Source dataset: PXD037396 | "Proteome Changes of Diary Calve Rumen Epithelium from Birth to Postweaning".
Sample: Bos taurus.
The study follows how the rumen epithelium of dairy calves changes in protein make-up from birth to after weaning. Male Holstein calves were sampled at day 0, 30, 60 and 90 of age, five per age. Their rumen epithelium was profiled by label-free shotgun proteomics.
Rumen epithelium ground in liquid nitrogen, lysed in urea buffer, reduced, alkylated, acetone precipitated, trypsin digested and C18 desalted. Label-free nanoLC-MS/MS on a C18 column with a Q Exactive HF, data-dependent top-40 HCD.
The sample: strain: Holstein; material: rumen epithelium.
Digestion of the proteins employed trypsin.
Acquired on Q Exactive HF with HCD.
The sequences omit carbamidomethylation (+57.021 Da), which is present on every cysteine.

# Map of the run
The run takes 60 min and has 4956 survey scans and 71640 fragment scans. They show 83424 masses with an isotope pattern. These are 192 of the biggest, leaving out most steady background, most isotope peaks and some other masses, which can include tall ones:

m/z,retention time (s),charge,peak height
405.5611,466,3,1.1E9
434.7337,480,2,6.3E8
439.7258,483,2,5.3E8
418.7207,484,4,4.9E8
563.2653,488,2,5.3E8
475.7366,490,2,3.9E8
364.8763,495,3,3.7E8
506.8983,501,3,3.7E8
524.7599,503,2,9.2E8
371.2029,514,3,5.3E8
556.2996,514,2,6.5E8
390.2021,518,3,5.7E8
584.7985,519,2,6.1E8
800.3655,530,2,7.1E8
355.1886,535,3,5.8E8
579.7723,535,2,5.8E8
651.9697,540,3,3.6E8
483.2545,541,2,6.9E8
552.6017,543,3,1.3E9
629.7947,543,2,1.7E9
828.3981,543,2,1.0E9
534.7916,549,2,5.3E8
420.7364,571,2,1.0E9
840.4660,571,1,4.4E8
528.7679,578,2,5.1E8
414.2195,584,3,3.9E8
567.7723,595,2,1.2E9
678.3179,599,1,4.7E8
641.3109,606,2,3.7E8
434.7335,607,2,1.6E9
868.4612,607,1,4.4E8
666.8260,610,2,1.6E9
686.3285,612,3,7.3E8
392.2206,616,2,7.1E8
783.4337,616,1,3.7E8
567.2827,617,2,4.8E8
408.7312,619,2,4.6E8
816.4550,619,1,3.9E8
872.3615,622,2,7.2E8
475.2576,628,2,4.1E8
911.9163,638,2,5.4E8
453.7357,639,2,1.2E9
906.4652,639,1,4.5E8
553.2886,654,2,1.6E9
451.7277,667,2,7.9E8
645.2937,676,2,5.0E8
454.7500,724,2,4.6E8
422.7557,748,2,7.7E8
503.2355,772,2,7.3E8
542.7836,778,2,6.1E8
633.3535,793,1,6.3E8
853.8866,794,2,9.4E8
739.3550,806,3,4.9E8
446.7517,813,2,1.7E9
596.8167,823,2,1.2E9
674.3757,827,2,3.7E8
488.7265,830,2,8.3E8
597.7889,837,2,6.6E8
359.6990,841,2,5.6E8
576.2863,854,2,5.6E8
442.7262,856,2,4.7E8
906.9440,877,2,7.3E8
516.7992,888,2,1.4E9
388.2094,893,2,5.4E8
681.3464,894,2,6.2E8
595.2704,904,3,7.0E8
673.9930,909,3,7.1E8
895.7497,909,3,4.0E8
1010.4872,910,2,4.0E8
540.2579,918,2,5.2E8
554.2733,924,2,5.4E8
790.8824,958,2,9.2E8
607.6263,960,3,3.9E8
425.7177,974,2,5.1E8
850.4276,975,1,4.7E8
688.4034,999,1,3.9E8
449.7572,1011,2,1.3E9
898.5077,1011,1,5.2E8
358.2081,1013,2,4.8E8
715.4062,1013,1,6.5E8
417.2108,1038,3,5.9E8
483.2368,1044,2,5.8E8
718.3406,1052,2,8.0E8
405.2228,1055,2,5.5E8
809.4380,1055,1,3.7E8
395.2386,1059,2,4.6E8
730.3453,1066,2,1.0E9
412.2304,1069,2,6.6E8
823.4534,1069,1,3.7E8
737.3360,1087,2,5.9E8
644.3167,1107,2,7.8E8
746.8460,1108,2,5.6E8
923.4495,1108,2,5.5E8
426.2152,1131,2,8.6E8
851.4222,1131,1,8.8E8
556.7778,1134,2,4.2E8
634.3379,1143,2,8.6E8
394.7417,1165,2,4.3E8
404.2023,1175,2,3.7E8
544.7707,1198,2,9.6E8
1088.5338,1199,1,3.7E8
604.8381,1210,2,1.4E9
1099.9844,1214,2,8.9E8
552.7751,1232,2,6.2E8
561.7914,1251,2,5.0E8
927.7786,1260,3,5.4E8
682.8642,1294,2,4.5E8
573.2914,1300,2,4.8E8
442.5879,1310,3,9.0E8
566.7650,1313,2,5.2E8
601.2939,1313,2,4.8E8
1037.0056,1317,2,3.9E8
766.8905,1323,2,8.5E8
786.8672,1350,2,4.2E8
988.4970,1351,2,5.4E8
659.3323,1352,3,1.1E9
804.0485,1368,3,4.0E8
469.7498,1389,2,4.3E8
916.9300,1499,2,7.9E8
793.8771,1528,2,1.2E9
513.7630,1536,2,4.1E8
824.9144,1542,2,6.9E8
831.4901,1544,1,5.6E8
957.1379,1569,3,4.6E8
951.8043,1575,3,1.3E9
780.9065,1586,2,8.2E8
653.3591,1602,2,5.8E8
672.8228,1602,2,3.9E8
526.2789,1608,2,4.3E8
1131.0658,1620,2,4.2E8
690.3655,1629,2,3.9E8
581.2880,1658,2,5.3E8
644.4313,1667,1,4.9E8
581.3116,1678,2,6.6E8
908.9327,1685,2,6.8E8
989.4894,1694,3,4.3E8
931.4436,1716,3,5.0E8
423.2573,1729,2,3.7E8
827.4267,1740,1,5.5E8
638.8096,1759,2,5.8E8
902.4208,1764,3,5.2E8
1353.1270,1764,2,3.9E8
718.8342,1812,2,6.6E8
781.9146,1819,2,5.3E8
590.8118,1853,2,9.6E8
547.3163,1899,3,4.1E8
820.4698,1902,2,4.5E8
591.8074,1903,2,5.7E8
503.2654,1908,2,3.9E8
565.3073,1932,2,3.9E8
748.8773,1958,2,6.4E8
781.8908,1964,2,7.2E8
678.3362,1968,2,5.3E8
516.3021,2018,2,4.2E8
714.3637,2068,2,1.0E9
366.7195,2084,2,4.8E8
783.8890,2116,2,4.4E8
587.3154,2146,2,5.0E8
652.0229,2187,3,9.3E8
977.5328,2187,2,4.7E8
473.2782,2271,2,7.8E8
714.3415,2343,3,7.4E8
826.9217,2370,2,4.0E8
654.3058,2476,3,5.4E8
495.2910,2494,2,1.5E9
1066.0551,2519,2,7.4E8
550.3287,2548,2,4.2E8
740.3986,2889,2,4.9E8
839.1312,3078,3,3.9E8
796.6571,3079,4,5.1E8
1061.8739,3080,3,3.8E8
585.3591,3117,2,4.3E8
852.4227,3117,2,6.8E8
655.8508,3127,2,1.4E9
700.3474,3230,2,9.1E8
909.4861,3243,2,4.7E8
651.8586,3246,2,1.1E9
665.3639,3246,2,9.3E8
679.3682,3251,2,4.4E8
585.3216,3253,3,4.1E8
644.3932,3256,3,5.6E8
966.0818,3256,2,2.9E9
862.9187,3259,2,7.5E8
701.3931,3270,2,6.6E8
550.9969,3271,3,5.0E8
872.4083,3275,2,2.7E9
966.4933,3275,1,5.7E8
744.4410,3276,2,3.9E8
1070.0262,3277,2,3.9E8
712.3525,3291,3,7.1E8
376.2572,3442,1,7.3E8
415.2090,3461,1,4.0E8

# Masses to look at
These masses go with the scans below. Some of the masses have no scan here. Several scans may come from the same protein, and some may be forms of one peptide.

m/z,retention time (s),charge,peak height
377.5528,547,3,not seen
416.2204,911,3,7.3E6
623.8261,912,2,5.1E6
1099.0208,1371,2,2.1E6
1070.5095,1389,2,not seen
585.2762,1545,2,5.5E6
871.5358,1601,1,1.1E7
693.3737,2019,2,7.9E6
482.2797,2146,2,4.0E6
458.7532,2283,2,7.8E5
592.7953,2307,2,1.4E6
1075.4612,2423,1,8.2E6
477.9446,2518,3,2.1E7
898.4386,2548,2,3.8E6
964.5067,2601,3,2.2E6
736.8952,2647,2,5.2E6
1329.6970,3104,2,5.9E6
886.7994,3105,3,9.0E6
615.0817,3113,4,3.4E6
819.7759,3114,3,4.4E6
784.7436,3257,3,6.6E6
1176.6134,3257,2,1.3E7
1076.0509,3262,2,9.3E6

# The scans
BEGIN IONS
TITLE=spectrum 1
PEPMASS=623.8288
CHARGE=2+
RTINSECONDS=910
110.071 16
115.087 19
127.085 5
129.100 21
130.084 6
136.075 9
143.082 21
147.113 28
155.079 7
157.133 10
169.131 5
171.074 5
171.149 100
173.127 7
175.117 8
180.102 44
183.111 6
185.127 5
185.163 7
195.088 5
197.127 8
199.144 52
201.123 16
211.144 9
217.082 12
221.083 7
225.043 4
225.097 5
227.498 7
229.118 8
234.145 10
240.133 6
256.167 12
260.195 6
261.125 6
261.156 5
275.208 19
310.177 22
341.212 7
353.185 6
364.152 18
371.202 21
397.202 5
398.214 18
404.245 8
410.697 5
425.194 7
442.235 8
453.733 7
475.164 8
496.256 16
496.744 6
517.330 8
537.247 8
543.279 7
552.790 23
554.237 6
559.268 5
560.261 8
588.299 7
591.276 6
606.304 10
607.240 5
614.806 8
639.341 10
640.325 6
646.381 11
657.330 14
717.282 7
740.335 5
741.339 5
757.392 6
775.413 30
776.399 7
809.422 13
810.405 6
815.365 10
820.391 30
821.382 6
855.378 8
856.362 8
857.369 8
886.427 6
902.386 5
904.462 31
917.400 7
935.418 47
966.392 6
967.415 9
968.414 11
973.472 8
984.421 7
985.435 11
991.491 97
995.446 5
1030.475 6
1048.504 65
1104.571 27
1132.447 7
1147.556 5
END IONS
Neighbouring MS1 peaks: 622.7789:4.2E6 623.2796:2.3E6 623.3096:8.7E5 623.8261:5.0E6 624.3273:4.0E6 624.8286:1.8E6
Sequences that fit:
  VVLDYNTAHSK	0.99
From: E3 ubiquitin/ISG15 ligase TRIM25 (TRIM25, A6QLA8)
Ion assignments: 110.071 [Imm-H] | 129.100 [y1-H2O] | 130.084 [y1-NH3] | 136.075 [Imm-Y] | 147.113 [y1] | 171.149 [a2] | 199.144 [b2] | 234.145 [y2] | 371.202 [y3] | 410.697 [y7^2] | 442.235 [y4] | 543.279 [y5] | 657.330 [y6] | 820.391 [y7] | 917.400 [y8-H2O] | 935.418 [y8] | 1048.504 [y9] | 1147.556 [y10]
Probably co-isolated: AALSEEELEKK, 2+, precursor 623.83. Ions: 143.082 [b2] | 256.167 [b3] | 275.208 [y2] | 517.330 [y4] | 775.413 [y6] | 904.462 [y7] | 991.491 [y8] | 1104.571 [y9]

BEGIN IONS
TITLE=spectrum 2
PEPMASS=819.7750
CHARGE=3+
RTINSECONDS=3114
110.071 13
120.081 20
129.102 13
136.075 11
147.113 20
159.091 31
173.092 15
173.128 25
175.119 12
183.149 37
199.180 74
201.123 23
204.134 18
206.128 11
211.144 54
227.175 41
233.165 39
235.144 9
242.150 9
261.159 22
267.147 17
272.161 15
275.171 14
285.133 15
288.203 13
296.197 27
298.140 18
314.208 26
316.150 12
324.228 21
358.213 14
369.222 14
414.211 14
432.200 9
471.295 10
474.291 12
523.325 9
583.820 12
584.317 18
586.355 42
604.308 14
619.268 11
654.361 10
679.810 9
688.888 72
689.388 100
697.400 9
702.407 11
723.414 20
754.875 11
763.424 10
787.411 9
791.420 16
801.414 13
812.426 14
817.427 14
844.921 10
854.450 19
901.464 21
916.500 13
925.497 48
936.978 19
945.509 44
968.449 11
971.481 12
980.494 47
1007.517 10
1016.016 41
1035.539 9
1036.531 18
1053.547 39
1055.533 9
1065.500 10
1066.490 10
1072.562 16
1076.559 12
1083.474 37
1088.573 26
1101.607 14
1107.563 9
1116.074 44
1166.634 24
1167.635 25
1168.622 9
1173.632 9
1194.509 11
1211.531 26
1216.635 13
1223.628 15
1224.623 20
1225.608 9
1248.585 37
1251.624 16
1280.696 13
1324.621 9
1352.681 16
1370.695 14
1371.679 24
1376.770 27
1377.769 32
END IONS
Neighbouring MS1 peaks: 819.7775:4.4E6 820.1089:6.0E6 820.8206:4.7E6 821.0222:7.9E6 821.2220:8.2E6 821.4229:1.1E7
Sequences that fit:
  LLSLASALDDNKDGKVDIDDLVK	0.99
From: Mitochondrial proton/calcium exchanger protein (LETM1, Q0VCA3)
Ion assignments: 129.102 [y1-H2O] | 147.113 [y1] | 199.180 [a2] | 227.175 [b2] | 272.161 [internal SLA] | 296.197 [b3-H2O] | 314.208 [b3] | 474.291 [y4] | 702.407 [y6] | 787.411 [y14^2] | 812.426 [b16-NH3^2] | 817.427 [y7] | 844.921 [y15^2] | 901.464 [y16^2] | 916.500 [y8] | 936.978 [y17^2] | 971.481 [y18-H2O^2] | 980.494 [y18^2] | 1016.016 [y19^2] | 1072.562 [y20^2] | 1101.607 [y10] | 1107.563 [y21-NH3^2] | 1116.074 [y21^2] | 1216.635 [y11]
Probably co-isolated: LFPLIQAMHPTLAGK, 2+, precursor 818.97. Ions: 204.134 [y2] | 261.159 [b2] | 275.171 [y3] | 358.213 [b3] | 471.295 [b4] | 586.355 [y6] | 723.414 [y7] | 854.450 [y8] | 925.497 [y9] | 1053.547 [y10] | 1166.634 [y11] | 1376.770 [y13]

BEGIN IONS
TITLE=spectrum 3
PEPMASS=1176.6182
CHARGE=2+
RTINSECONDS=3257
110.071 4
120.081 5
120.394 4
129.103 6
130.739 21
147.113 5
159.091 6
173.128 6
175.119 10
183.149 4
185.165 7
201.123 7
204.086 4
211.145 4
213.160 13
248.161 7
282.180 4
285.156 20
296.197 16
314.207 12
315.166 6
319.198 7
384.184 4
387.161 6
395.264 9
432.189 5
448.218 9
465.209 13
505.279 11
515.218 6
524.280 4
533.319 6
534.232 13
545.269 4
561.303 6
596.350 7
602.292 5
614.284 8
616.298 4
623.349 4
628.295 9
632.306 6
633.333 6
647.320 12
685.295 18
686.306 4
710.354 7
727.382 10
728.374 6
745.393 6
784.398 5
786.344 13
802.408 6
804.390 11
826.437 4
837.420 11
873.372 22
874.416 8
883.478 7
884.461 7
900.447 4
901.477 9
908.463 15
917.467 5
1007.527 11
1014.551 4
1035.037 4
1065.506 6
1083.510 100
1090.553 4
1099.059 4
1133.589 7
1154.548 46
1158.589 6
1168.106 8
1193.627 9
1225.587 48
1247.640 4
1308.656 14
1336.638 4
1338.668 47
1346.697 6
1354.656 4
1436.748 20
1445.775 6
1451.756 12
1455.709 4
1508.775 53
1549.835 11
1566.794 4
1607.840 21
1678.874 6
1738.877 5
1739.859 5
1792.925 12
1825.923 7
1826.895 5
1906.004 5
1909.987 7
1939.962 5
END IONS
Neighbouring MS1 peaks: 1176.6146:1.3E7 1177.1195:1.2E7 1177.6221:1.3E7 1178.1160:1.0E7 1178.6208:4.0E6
Sequences that fit:
  IVTVNSMVGIIAAPLSTGYCASK	0.99
From: Dehydrogenase/reductase (SDR family) member 7 (DHRS7, Q24K14)
Ion assignments: 129.103 [y1-H2O] | 147.113 [y1] | 173.128 [internal VT-CO] | 183.149 [internal PL-CO] | 185.165 [a2] | 201.123 [internal VT] | 211.145 [internal PL] | 213.160 [b2] | 282.180 [internal APL] | 296.197 [b3-H2O] | 314.207 [b3] | 315.166 [internal TVN] | 395.264 [b4-H2O] | 432.189 [internal VNSM] | 465.209 [y4] | 685.295 [y6] | 727.382 [b7-H2O] | 728.374 [b7-NH3] | 745.393 [b7] | 786.344 [y7] | 826.437 [b8-H2O] | 873.372 [y8] | 883.478 [b9-H2O] | 884.461 [b9-NH3] | 901.477 [b9] | 1014.551 [b10] | 1065.506 [y10-H2O] | 1083.510 [y10] | 1154.548 [y11] | 1168.106 [prec-NH3^2] | 1225.587 [y12] | 1338.668 [y13] | 1451.756 [y14] | 1508.775 [y15] | 1607.840 [y16] | 1738.877 [y17] | 1825.923 [y18] | 1939.962 [y19]

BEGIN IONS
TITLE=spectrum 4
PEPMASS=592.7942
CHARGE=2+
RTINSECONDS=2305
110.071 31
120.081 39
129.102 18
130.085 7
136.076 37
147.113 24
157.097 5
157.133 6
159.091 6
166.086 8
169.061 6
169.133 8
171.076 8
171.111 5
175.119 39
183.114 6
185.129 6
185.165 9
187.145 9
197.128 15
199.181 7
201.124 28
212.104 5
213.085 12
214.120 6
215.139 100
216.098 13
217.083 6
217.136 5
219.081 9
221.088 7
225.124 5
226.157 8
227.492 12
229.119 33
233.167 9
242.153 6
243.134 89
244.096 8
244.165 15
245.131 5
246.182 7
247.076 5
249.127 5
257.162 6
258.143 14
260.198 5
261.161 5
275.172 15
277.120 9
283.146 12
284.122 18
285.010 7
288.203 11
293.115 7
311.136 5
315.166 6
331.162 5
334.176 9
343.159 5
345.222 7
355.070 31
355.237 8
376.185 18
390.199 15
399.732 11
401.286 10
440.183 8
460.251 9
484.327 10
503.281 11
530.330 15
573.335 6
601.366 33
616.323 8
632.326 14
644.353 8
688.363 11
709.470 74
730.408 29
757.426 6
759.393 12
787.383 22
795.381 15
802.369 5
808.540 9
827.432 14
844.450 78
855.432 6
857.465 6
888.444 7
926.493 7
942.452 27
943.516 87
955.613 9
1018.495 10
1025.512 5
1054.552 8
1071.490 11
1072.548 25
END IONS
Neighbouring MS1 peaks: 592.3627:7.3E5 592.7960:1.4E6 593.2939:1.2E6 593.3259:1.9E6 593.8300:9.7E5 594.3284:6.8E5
Sequences that fit:
  IEFYELDQK	0.99
From: Phosphomannomutase 2 (PMM2, Q3SZJ9)
Ion assignments: 120.081 [Imm-F] | 129.102 [y1-H2O] | 130.085 [y1-NH3] | 136.076 [Imm-Y] | 147.113 [y1] | 215.139 [a2] | 225.124 [b2-H2O] | 243.134 [b2] | 257.162 [y2-H2O] | 258.143 [y2-NH3] | 275.172 [y2] | 390.199 [b3] | 440.183 [internal EFY] | 503.281 [y4] | 632.326 [y5] | 795.381 [b6] | 942.452 [y7] | 1071.490 [y8]
Probably co-isolated: LEVNEAELLR, 2+, precursor 593.33. Ions: 175.119 [y1] | 288.203 [y2] | 401.286 [y3] | 530.330 [y4] | 601.366 [y5] | 730.408 [y6] | 844.450 [y7] | 943.516 [y8]

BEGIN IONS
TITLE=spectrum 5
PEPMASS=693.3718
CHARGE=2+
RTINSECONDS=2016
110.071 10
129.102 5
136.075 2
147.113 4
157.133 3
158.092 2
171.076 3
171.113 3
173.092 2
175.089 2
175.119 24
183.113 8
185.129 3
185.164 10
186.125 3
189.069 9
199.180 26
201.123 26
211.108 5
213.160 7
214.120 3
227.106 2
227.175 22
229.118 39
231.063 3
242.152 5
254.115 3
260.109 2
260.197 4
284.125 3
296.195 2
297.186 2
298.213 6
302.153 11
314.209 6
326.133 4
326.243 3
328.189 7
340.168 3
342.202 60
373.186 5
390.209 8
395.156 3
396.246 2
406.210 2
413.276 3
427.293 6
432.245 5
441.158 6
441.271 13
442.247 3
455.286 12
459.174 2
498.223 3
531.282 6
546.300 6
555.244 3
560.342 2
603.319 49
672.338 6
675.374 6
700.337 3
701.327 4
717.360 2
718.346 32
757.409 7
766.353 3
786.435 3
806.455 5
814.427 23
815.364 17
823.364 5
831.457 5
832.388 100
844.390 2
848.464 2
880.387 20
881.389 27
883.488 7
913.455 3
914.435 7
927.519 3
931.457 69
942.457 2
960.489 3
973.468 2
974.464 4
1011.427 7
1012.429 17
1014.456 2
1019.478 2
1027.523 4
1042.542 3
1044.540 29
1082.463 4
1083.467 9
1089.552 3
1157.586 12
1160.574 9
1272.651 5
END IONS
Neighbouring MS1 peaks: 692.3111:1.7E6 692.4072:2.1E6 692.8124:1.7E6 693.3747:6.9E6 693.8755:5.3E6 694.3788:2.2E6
Sequences that fit:
  IDILVNN(deam)GGVSQR	0.99
From: Dehydrogenase/reductase (SDR family) member 7 (DHRS7, Q24K14)
Ion assignments: 158.092 [y1-NH3] | 175.119 [y1] | 185.164 [internal LV-CO] | 186.125 [internal VN-CO] | 199.180 [internal IL-CO] | 201.123 [a2] | 211.108 [b2-H2O] | 213.160 [internal LV] | 214.120 [internal VN] | 227.175 [internal IL] | 229.118 [b2] | 314.209 [a3] | 326.243 [internal ILV] | 342.202 [b3] | 373.186 [y3-NH3] | 390.209 [y3] | 427.293 [a4] | 441.271 [internal DILV] | 455.286 [b4] | 546.300 [y5] | 603.319 [y6] | 700.337 [y7-H2O] | 701.327 [y7-NH3] | 718.346 [y7] | 815.364 [y8-NH3] | 832.388 [y8] | 913.455 [y9-H2O] | 914.435 [y9-NH3] | 931.457 [y9] | 1027.523 [y10-NH3] | 1044.540 [y10] | 1272.651 [y12]

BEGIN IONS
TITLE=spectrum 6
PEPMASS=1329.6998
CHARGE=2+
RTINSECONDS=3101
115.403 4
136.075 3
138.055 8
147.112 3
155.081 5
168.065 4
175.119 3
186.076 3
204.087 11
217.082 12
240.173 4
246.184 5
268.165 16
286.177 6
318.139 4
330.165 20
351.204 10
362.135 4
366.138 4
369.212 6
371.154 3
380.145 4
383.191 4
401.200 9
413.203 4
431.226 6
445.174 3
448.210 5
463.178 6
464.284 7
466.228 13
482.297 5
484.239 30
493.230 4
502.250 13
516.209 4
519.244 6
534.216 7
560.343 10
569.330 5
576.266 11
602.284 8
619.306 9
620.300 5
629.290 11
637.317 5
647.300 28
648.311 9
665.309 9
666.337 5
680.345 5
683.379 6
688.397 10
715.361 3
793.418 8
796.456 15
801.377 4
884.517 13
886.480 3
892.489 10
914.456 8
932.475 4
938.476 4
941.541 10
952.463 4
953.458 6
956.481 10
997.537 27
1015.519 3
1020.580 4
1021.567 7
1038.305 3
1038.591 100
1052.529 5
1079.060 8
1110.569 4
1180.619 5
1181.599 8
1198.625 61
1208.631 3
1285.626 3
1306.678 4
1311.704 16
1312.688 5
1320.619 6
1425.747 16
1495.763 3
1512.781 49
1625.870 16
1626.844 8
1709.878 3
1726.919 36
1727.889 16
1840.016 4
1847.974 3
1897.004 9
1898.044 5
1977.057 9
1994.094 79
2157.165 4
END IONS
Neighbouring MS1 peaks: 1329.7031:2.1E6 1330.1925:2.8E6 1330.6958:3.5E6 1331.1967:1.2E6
Sequences that fit:
  SELATYPGITISNICPGPVQSNIVK	0.99
From: Dehydrogenase/reductase (SDR family) member 7 (DHRS7, Q24K14)
Ion assignments: 136.075 [Imm-Y] | 147.112 [y1] | 155.081 [internal PG] | 217.082 [b2] | 246.184 [y2] | 268.165 [internal PGI] | 286.177 [internal LAT] | 330.165 [b3] | 351.204 [internal PGPV] | 369.212 [internal PGIT] | 383.191 [b4-H2O] | 401.200 [b4] | 431.226 [internal YPGI] | 482.297 [internal PGITI] | 484.239 [b5-H2O] | 502.250 [b5] | 560.343 [y5] | 569.330 [internal PGITIS] | 637.317 [a6] | 647.300 [b6-H2O] | 665.309 [b6] | 688.397 [y6] | 801.377 [b8-H2O] | 884.517 [y8] | 914.456 [b9-H2O] | 932.475 [b9] | 941.541 [y9] | 997.537 [y19^2] | 1015.519 [b10-H2O] | 1020.580 [y10-H2O] | 1021.567 [y10-NH3] | 1038.591 [y10] | 1079.060 [y20^2] | 1180.619 [y11-H2O] | 1181.599 [y11-NH3] | 1198.625 [y11] | 1311.704 [y12] | 1425.747 [y13] | 1495.763 [y14-NH3] | 1512.781 [y14] | 1625.870 [y15] | 1709.878 [y16-NH3] | 1726.919 [y16] | 1840.016 [y17] | 1897.004 [y18] | 1977.057 [y19-NH3] | 1994.094 [y19] | 2157.165 [y20]

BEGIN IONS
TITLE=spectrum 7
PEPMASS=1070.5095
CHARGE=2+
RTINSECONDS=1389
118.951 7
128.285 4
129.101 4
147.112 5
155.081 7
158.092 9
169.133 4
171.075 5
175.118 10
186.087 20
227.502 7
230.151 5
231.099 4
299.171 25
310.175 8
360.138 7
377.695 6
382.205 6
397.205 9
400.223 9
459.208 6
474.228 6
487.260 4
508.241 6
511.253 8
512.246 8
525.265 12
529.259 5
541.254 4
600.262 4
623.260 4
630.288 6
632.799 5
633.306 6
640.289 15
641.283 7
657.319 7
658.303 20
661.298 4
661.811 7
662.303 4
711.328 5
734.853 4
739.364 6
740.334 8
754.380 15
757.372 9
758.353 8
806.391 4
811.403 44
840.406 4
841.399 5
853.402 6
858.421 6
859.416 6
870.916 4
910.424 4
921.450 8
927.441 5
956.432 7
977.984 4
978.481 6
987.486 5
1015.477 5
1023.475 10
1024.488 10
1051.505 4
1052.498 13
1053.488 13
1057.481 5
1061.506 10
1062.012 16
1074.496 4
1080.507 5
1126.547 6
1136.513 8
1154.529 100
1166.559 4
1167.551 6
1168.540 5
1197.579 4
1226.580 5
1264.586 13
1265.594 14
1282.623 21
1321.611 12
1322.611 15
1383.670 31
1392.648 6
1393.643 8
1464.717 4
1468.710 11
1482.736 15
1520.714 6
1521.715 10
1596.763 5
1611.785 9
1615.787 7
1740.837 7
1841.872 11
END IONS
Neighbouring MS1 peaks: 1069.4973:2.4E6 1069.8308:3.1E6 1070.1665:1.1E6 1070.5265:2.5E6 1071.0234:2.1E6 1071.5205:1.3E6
Sequences that fit:
  NALTEEVTKPTGSTADQSYK	0.90
From: Dehydrogenase/reductase (SDR family) member 7 (DHRS7, Q24K14)
Ion assignments: 129.101 [y1-H2O] | 147.112 [y1] | 158.092 [a2] | 186.087 [b2] | 230.151 [internal TK] | 231.099 [internal TE] | 299.171 [b3] | 310.175 [y2] | 360.138 [internal TEE] | 382.205 [b4-H2O] | 397.205 [y3] | 400.223 [b4] | 459.208 [internal TEEV] | 508.241 [y4-NH3] | 511.253 [b5-H2O] | 525.265 [y4] | 529.259 [b5] | 623.260 [y5-NH3] | 633.306 [y12-NH3^2] | 640.289 [y5] | 641.283 [b6-NH3] | 658.303 [b6] | 711.328 [y6] | 739.364 [b7-H2O] | 740.334 [b7-NH3] | 757.372 [b7] | 806.391 [y15^2] | 840.406 [b8-H2O] | 841.399 [b8-NH3] | 858.421 [b8] | 870.916 [y16^2] | 921.450 [y17^2] | 956.432 [y9] | 977.984 [y18^2] | 978.481 [y18^2 isotope] | 1057.481 [y10] | 1061.506 [prec-H2O^2] | 1062.012 [prec-NH3^2] | 1136.513 [y11-H2O] | 1154.529 [y11] | 1265.594 [y12-NH3] | 1282.623 [y12] | 1383.670 [y13] | 1464.717 [y14-H2O] | 1482.736 [y14] | 1611.785 [y15] | 1615.787 [b16] | 1740.837 [y16] | 1841.872 [y17]

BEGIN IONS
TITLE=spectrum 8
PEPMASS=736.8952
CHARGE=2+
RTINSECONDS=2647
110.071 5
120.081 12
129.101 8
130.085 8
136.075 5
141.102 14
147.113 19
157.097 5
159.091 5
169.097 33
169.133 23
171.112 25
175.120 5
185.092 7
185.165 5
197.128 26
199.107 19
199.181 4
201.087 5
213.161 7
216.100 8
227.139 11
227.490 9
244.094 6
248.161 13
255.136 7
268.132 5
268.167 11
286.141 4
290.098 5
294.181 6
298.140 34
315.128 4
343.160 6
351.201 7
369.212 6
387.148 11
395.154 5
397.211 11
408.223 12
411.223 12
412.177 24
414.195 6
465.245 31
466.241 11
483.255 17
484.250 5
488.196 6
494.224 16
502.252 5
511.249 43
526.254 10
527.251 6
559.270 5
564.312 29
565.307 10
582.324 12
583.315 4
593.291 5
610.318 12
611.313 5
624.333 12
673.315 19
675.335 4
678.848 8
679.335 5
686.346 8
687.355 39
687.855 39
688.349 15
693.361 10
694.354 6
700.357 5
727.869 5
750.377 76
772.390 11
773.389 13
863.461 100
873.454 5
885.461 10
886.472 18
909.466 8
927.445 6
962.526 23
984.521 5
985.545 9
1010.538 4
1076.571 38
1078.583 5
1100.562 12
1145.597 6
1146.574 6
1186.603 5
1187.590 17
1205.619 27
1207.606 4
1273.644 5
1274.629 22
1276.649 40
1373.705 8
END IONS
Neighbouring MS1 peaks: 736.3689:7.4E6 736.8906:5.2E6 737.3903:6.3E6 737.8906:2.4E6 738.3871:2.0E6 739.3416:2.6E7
Sequences that fit:
  VPAENVLGEVGGGFK	0.99
From: Very long-chain specific acyl-CoA dehydrogenase, mitochondrial (ACADVL, P48818)
Ion assignments: 120.081 [Imm-F] | 129.101 [y1-H2O] | 130.085 [y1-NH3] | 141.102 [internal PA-CO] | 147.113 [y1] | 157.097 [internal VG] | 169.097 [internal PA] | 169.133 [a2] | 171.112 [internal LG] | 185.165 [internal VL-CO] | 197.128 [b2] | 201.087 [internal AE] | 213.161 [internal VL] | 244.094 [internal EN] | 268.167 [b3] | 286.141 [internal GEV] | 294.181 [y2] | 298.140 [internal PAE] | 315.128 [internal AEN] | 343.160 [internal ENV] | 351.201 [y3] | 369.212 [a4] | 397.211 [b4] | 408.223 [y4] | 414.195 [internal AENV] | 465.245 [y5] | 483.255 [a5] | 494.224 [b5-NH3] | 511.249 [b5] | 564.312 [y6] | 582.324 [a6] | 593.291 [b6-NH3] | 610.318 [b6] | 624.333 [internal PAENVL] | 678.848 [y14-NH3^2] | 687.355 [y14^2] | 687.855 [y14^2 isotope] | 693.361 [y7] | 750.377 [y8] | 863.461 [y9] | 909.466 [b9] | 962.526 [y10] | 1076.571 [y11] | 1205.619 [y12] | 1276.649 [y13] | 1373.705 [y14]

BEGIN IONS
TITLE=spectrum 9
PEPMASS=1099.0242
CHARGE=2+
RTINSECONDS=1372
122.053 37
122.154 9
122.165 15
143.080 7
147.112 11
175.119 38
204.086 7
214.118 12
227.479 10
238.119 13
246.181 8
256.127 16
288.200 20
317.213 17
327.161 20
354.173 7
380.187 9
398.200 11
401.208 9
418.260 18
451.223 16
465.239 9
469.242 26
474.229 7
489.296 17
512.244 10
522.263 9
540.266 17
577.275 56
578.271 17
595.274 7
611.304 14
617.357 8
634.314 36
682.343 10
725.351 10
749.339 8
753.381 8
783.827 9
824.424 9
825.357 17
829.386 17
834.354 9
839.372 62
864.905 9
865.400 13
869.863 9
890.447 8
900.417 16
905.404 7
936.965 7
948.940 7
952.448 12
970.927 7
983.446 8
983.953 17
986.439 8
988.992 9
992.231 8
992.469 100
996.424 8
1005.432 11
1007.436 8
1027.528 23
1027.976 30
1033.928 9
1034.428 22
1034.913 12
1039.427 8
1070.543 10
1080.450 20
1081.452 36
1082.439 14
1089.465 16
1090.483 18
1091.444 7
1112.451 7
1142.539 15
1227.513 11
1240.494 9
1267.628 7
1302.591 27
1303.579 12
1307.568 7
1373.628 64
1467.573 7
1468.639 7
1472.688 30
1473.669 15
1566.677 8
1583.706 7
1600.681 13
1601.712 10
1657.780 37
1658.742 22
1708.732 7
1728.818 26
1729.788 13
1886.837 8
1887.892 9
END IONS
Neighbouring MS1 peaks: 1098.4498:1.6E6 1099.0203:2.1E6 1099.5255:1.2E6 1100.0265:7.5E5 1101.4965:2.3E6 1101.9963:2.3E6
Sequences that fit:
  AAAPSAAGQVACDHCLQATAVK	0.99
From: E3 ubiquitin/ISG15 ligase TRIM25 (TRIM25, A6QLA8)
Ion assignments: 143.080 [b2] | 147.112 [y1] | 214.118 [b3] | 238.119 [internal APS-H2O] | 246.181 [y2] | 256.127 [internal APS] | 317.213 [y3] | 380.187 [b5-H2O] | 398.200 [b5] | 418.260 [y4] | 451.223 [b6-H2O] | 469.242 [b6] | 489.296 [y5] | 512.244 [internal PSAAGQ] | 522.263 [b7-H2O] | 540.266 [b7] | 617.357 [y6] | 725.351 [b9] | 824.424 [b10] | 829.386 [y15^2] | 864.905 [y16^2] | 865.400 [y16^2 isotope] | 900.417 [y17^2] | 983.446 [y19-H2O^2] | 983.953 [y19-NH3^2] | 992.469 [y19^2] | 1027.528 [y9] | 1027.976 [y20^2] | 1142.539 [y10] | 1302.591 [y11] | 1307.568 [b14] | 1373.628 [y12] | 1467.573 [b15] | 1472.688 [y13] | 1583.706 [y14-NH3] | 1657.780 [y15] | 1708.732 [b17] | 1728.818 [y16] | 1886.837 [y18]

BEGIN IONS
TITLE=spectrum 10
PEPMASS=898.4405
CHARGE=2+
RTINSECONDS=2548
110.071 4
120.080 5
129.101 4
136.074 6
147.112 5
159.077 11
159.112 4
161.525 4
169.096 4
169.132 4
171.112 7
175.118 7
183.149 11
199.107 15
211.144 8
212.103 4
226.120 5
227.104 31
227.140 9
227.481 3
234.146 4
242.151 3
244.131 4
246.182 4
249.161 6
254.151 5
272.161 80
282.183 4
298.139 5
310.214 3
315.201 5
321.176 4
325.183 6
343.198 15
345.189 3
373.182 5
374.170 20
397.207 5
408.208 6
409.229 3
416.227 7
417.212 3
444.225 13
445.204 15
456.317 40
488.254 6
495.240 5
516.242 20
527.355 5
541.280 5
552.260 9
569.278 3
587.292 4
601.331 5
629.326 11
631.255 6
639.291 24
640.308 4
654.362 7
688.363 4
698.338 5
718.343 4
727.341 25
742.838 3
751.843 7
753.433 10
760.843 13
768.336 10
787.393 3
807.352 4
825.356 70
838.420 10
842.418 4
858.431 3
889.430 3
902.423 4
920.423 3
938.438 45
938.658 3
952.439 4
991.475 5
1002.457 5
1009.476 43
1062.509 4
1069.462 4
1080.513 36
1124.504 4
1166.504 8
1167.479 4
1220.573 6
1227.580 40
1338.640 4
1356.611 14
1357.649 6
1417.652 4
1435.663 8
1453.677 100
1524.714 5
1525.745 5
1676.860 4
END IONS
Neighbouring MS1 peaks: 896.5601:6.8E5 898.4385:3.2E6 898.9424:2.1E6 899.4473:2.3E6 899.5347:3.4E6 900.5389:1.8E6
Sequences that fit:
  TGLAPEFAALGESGSSSSK	0.99
From: Fibrinogen alpha chain (FGA, P02672)
Ion assignments: 120.080 [Imm-F] | 129.101 [y1-H2O] | 147.112 [y1] | 159.077 [b2] | 169.096 [internal AP] | 171.112 [internal GL] | 199.107 [internal PE-CO] | 227.104 [internal PE] | 234.146 [y2] | 242.151 [internal GLA] | 254.151 [b3-H2O] | 272.161 [b3] | 282.183 [internal LAP] | 298.139 [internal APE] | 315.201 [a4] | 321.176 [y3] | 325.183 [b4-H2O] | 343.198 [b4] | 374.170 [internal PEF] | 408.208 [y4] | 445.204 [internal APEF] | 495.240 [y5] | 516.242 [internal PEFAA] | 552.260 [y6] | 629.326 [internal PEFAAL] | 639.291 [y7] | 718.343 [y15-H2O^2] | 727.341 [y15^2] | 768.336 [y8] | 787.393 [b8] | 807.352 [y9-H2O] | 825.356 [y9] | 858.431 [b9] | 889.430 [prec-H2O^2] | 920.423 [y10-H2O] | 938.438 [y10] | 991.475 [y11-H2O] | 1009.476 [y11] | 1062.509 [y12-H2O] | 1080.513 [y12] | 1227.580 [y13] | 1435.663 [y15-H2O] | 1453.677 [y15] | 1524.714 [y16]

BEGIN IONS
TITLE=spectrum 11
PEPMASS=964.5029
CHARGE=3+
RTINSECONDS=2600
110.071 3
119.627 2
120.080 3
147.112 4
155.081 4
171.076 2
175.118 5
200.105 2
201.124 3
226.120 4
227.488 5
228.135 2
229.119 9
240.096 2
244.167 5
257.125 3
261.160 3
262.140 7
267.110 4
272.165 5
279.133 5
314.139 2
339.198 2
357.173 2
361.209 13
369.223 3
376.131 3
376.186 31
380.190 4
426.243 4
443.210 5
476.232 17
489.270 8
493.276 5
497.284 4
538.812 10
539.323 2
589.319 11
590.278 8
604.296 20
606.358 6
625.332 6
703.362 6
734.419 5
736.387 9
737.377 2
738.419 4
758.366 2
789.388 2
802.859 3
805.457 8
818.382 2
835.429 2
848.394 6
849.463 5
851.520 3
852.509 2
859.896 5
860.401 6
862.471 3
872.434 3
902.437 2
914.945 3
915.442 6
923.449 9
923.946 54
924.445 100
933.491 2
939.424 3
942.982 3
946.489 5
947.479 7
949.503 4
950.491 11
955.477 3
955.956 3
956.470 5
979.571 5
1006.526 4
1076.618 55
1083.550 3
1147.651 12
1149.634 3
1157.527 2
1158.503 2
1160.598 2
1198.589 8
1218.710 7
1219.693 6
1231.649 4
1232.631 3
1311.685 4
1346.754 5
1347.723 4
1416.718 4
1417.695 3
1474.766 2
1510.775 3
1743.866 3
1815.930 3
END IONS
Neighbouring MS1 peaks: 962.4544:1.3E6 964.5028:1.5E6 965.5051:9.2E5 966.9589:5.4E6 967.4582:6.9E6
Sequences that fit:
  HELLLGAAGSGPGAGQQQAAPGALLQAGPPR at M+1	0.15
  HELLLGAAGSGPGAGQQ(deam)QAAPGALLQAGPPR	0.10
  HELLLGAAGSGPGAGQ(deam)QQAAPGALLQAGPPR	0.10
  HELLLGAAGSGPGAGQQQ(deam)AAPGALLQAGPPR	0.05
From: U5 small nuclear ribonucleoprotein 40 kDa protein (SNRNP40, Q2HJH6), if the peptide is right
Ion assignments, taking the likeliest candidate: 110.071 [Imm-H] | 175.118 [y1] | 257.125 [internal AGQ] | 267.110 [b2] | 339.198 [internal PGAL] | 361.209 [y7-NH3^2] | 369.223 [y3] | 380.190 [b3] | 426.243 [y4] | 493.276 [b4] | 497.284 [y5] | 538.812 [y11^2] | 606.358 [b5] | 625.332 [y6] | 734.419 [b7] | 738.419 [y7] | 805.457 [b8] | 851.520 [y8] | 862.471 [b9] | 872.434 [b19^2] | 947.479 [b21-H2O^2] | 949.503 [b10] | 956.470 [b21^2] | 979.571 [y10] | 1006.526 [b11] | 1076.618 [y11] | 1147.651 [y12] | 1160.598 [b13] | 1218.710 [y13] | 1231.649 [b14] | 1346.754 [y14] | 1416.718 [b16] | 1743.866 [b19]

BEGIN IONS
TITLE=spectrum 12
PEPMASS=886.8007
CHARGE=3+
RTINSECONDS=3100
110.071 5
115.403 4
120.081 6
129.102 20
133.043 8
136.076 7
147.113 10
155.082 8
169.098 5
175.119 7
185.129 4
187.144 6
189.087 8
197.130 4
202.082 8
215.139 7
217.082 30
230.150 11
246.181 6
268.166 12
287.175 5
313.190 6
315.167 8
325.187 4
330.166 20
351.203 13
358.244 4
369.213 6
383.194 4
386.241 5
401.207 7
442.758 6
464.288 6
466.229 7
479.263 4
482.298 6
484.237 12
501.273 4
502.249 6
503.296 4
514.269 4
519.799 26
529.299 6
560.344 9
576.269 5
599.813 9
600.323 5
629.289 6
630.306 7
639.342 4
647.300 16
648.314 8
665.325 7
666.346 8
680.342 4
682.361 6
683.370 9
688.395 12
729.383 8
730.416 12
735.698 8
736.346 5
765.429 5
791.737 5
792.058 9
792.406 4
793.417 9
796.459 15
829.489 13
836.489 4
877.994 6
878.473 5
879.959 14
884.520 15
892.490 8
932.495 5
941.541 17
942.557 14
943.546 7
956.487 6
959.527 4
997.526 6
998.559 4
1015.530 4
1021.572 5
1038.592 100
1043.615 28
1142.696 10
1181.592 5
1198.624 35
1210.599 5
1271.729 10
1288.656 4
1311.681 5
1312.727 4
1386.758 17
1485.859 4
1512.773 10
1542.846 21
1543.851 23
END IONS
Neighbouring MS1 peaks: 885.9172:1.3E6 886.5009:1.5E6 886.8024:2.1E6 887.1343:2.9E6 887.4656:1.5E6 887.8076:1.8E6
Same neutral mass as scan 6, in a different charge state and at about the same time. Recurring here: scan 6's y5, y6, y8, y9, y10, y11, y14 and y19^2.
Sequences that fit:
  SELATYPGITISNICPGPVQSNIVK	0.99
From: Dehydrogenase/reductase (SDR family) member 7 (DHRS7, Q24K14)
Ion assignments: 129.102 [y1-H2O] | 133.043 [Imm-C(cam)] | 136.076 [Imm-Y] | 147.113 [y1] | 155.082 [internal PG] | 185.129 [internal LA] | 187.144 [internal IT-CO] | 189.087 [a2] | 197.130 [internal PV] | 202.082 [internal SN] | 215.139 [internal IT] | 217.082 [b2] | 246.181 [y2] | 268.166 [internal PGI] | 315.167 [internal ISN] | 325.187 [internal PVQ] | 330.166 [b3] | 351.203 [internal PGPV] | 369.213 [internal PGIT] | 383.194 [b4-H2O] | 401.207 [b4] | 442.758 [y8^2] | 479.263 [internal PGPVQ] | 482.298 [internal PGITI] | 484.237 [b5-H2O] | 502.249 [b5] | 519.799 [y10^2] | 560.344 [y5] | 599.813 [y11^2] | 639.342 [internal PVQSNI] | 647.300 [b6-H2O] | 688.395 [y6] | 884.520 [y8] | 941.541 [y9] | 997.526 [y19^2] | 1021.572 [y10-NH3] | 1038.592 [y10] | 1181.592 [y11-NH3] | 1198.624 [y11] | 1512.773 [y14]

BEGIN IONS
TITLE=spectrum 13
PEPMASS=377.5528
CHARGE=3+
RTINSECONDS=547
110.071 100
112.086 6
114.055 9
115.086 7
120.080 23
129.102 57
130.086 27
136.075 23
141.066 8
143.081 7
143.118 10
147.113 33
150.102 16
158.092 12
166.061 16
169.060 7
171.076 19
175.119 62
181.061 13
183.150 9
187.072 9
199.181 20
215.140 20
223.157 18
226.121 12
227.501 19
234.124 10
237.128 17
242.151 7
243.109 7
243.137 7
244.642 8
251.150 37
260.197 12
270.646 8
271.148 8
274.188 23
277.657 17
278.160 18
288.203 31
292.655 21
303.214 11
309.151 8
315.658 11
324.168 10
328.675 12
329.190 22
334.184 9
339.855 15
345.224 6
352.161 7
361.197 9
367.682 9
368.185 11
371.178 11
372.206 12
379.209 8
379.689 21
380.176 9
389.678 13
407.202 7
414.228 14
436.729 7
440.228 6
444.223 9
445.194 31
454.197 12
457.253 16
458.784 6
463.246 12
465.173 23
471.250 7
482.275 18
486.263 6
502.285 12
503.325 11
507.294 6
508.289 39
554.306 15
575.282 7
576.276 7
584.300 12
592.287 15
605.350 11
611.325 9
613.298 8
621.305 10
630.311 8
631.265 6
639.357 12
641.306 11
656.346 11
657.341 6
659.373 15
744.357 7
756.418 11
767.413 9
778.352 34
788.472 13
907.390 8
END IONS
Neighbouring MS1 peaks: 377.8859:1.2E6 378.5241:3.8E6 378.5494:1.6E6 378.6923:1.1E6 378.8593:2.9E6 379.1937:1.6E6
Sequences that fit:
  HLLRGHELR	0.75
From: Rhotekin-2 (RTKN2, E1BAW4), if the peptide is right
Ion assignments: 110.071 [Imm-H] | 112.086 [Imm-R-NH3] | 158.092 [y1-NH3] | 175.119 [y1] | 223.157 [a2] | 251.150 [b2] | 277.657 [y4^2] | 288.203 [y2] | 554.306 [y4] | 611.325 [y5]

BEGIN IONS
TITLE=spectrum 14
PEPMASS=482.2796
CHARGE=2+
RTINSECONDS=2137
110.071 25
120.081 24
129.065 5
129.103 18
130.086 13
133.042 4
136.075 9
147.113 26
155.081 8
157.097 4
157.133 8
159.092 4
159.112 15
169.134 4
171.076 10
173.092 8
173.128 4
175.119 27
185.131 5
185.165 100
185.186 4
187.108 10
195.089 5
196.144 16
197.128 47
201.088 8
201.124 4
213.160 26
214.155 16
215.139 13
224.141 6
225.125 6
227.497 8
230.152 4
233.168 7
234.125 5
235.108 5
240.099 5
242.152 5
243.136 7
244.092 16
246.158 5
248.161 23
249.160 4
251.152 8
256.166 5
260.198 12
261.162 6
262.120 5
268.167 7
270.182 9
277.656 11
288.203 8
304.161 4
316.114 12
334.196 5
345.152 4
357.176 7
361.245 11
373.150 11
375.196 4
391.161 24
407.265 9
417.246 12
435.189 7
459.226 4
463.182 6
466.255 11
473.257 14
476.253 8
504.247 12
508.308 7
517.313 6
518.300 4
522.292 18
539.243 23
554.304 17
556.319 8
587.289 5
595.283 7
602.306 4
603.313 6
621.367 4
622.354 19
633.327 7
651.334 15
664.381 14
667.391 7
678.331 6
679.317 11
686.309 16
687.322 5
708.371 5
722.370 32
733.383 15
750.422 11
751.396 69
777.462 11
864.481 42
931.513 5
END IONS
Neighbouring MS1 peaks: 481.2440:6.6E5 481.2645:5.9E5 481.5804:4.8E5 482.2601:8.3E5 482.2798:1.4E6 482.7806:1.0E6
Sequences that fit:
  VLENFLTK	0.99
From: E3 ubiquitin/ISG15 ligase TRIM25 (TRIM25, A6QLA8)
Ion assignments: 120.081 [Imm-F] | 129.103 [y1-H2O] | 130.086 [y1-NH3] | 147.113 [y1] | 185.165 [a2] | 213.160 [b2] | 230.152 [y2-H2O] | 248.161 [y2] | 357.176 [internal LEN] | 361.245 [y3] | 373.150 [internal ENF-H2O] | 391.161 [internal ENF] | 476.253 [internal NFLT] | 504.247 [internal LENF] | 508.308 [y4] | 603.313 [b5] | 622.354 [y5] | 733.383 [y6-H2O] | 751.396 [y6] | 864.481 [y7]
Probably co-isolated: QLAEDFLK, 2+, precursor 482.26. Ions: 260.198 [y2] | 407.265 [y3] | 522.292 [y4] | 651.334 [y5] | 722.370 [y6]

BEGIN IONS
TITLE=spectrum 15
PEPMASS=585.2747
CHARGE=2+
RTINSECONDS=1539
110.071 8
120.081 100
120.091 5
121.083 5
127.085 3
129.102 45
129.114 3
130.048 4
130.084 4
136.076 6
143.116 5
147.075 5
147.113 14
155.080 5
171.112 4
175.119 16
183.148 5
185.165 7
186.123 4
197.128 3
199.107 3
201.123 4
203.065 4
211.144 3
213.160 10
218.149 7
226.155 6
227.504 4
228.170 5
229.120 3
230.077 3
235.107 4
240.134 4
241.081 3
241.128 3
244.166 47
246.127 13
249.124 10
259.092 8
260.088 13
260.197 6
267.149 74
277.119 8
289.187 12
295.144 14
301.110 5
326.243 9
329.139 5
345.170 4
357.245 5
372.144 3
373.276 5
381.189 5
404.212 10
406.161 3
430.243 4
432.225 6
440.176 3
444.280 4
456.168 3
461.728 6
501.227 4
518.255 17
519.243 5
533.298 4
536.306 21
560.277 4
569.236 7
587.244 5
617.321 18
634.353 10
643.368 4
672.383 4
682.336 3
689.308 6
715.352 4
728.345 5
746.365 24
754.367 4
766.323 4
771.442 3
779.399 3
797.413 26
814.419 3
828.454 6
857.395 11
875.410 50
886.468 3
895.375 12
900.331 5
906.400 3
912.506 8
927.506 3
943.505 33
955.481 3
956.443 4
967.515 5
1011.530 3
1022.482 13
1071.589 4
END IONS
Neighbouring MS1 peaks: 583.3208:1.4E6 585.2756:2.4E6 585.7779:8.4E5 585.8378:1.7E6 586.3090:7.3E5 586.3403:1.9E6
Sequences that fit:
  FFEEVNDAAK	0.99
From: Very long-chain specific acyl-CoA dehydrogenase, mitochondrial (ACADVL, P48818)
Ion assignments: 120.081 [Imm-F] | 121.083 [Imm-F isotope] | 129.102 [y1-H2O] | 130.084 [y1-NH3] | 147.113 [y1] | 201.123 [y2-NH3] | 218.149 [y2] | 267.149 [a2] | 289.187 [y3] | 295.144 [b2] | 404.212 [y4] | 406.161 [internal FEE] | 501.227 [y5-NH3] | 518.255 [y5] | 617.321 [y6] | 728.345 [y7-H2O] | 746.365 [y7] | 857.395 [y8-H2O] | 875.410 [y8] | 1022.482 [y9]

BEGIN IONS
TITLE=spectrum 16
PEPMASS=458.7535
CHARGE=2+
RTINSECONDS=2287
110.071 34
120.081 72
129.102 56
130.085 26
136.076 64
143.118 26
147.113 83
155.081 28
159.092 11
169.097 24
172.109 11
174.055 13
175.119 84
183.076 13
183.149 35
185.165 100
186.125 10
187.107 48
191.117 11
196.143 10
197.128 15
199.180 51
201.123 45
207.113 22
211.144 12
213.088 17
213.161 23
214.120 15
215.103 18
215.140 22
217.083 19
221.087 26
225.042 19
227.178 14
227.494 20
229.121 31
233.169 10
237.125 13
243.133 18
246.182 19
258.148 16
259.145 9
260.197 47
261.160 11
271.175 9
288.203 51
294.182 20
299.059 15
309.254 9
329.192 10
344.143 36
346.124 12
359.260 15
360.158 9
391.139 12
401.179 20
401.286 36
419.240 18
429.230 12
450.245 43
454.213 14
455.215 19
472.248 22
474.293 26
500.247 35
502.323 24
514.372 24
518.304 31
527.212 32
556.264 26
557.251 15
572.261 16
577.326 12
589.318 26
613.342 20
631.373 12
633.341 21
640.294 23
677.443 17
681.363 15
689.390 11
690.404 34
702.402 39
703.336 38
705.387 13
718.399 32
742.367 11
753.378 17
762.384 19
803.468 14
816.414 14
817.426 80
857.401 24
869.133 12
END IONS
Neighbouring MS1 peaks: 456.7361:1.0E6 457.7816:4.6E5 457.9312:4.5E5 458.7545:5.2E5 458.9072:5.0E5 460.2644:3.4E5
Compared with scan 2, this peptide measures about 1540.81 Da lighter. Recurring here: scan 2's y1, y4, y6 and y7.
Sequences that fit:
  VDIDDLVK	0.99
From: Mitochondrial proton/calcium exchanger protein (LETM1, Q0VCA3)
Ion assignments: 129.102 [y1-H2O] | 130.085 [y1-NH3] | 147.113 [y1] | 187.107 [a2] | 215.103 [b2] | 246.182 [y2] | 359.260 [y3] | 450.245 [prec-NH3^2] | 474.293 [y4] | 589.318 [y5] | 702.402 [y6] | 817.426 [y7]

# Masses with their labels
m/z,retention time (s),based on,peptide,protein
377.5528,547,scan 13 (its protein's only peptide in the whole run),HLLRGHELR (uncertain),"RTKN2, if the peptide is right (rests on one peptide)"
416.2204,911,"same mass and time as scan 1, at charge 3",VVLDYNTAHSK,TRIM25
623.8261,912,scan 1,VVLDYNTAHSK,TRIM25
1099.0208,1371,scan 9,AAAPSAAGQVACDHCLQATAVK,TRIM25
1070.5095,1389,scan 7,NALTEEVTKPTGSTADQSYK,DHRS7
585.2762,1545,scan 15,FFEEVNDAAK,ACADVL
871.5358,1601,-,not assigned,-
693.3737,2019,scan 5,IDILVNN(deam)GGVSQR,DHRS7
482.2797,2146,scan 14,VLENFLTK,TRIM25
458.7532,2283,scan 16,VDIDDLVK,LETM1
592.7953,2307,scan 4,IEFYELDQK,PMM2
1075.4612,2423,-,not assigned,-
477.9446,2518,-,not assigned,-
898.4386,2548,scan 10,TGLAPEFAALGESGSSSSK,FGA
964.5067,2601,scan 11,HELLLGAAGSGPGAGQQQAAPGALLQAGPPR at M+1 (only a guess),"SNRNP40, if the peptide is right"
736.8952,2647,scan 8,VPAENVLGEVGGGFK,ACADVL
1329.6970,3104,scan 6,SELATYPGITISNICPGPVQSNIVK,DHRS7
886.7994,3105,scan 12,SELATYPGITISNICPGPVQSNIVK,DHRS7
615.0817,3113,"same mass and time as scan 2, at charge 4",LLSLASALDDNKDGKVDIDDLVK,LETM1
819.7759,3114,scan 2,LLSLASALDDNKDGKVDIDDLVK,LETM1
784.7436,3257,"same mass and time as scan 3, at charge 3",IVTVNSMVGIIAAPLSTGYCASK,DHRS7
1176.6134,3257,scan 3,IVTVNSMVGIIAAPLSTGYCASK,DHRS7
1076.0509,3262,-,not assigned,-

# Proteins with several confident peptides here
- Scans 1, 9 and 14: 3 peptides of E3 ubiquitin/ISG15 ligase TRIM25 (TRIM25, A6QLA8). These scans cover residues 97-118, 441-448 and 460-470 of its 631 residues.
- Scans 2 and 16: 2 peptides of Mitochondrial proton/calcium exchanger protein (LETM1, Q0VCA3). These scans cover residues 661-683 of its 732 residues.
- Scans 3, 5, 6, 7 and 12: 4 peptides of Dehydrogenase/reductase (SDR family) member 7 (DHRS7, Q24K14). These scans cover residues 132-144, 185-207 and 219-263 of its 339 residues.
- Scans 8 and 15: 2 peptides of Very long-chain specific acyl-CoA dehydrogenase, mitochondrial (ACADVL, P48818). These scans cover residues 112-121 and 317-331 of its 655 residues.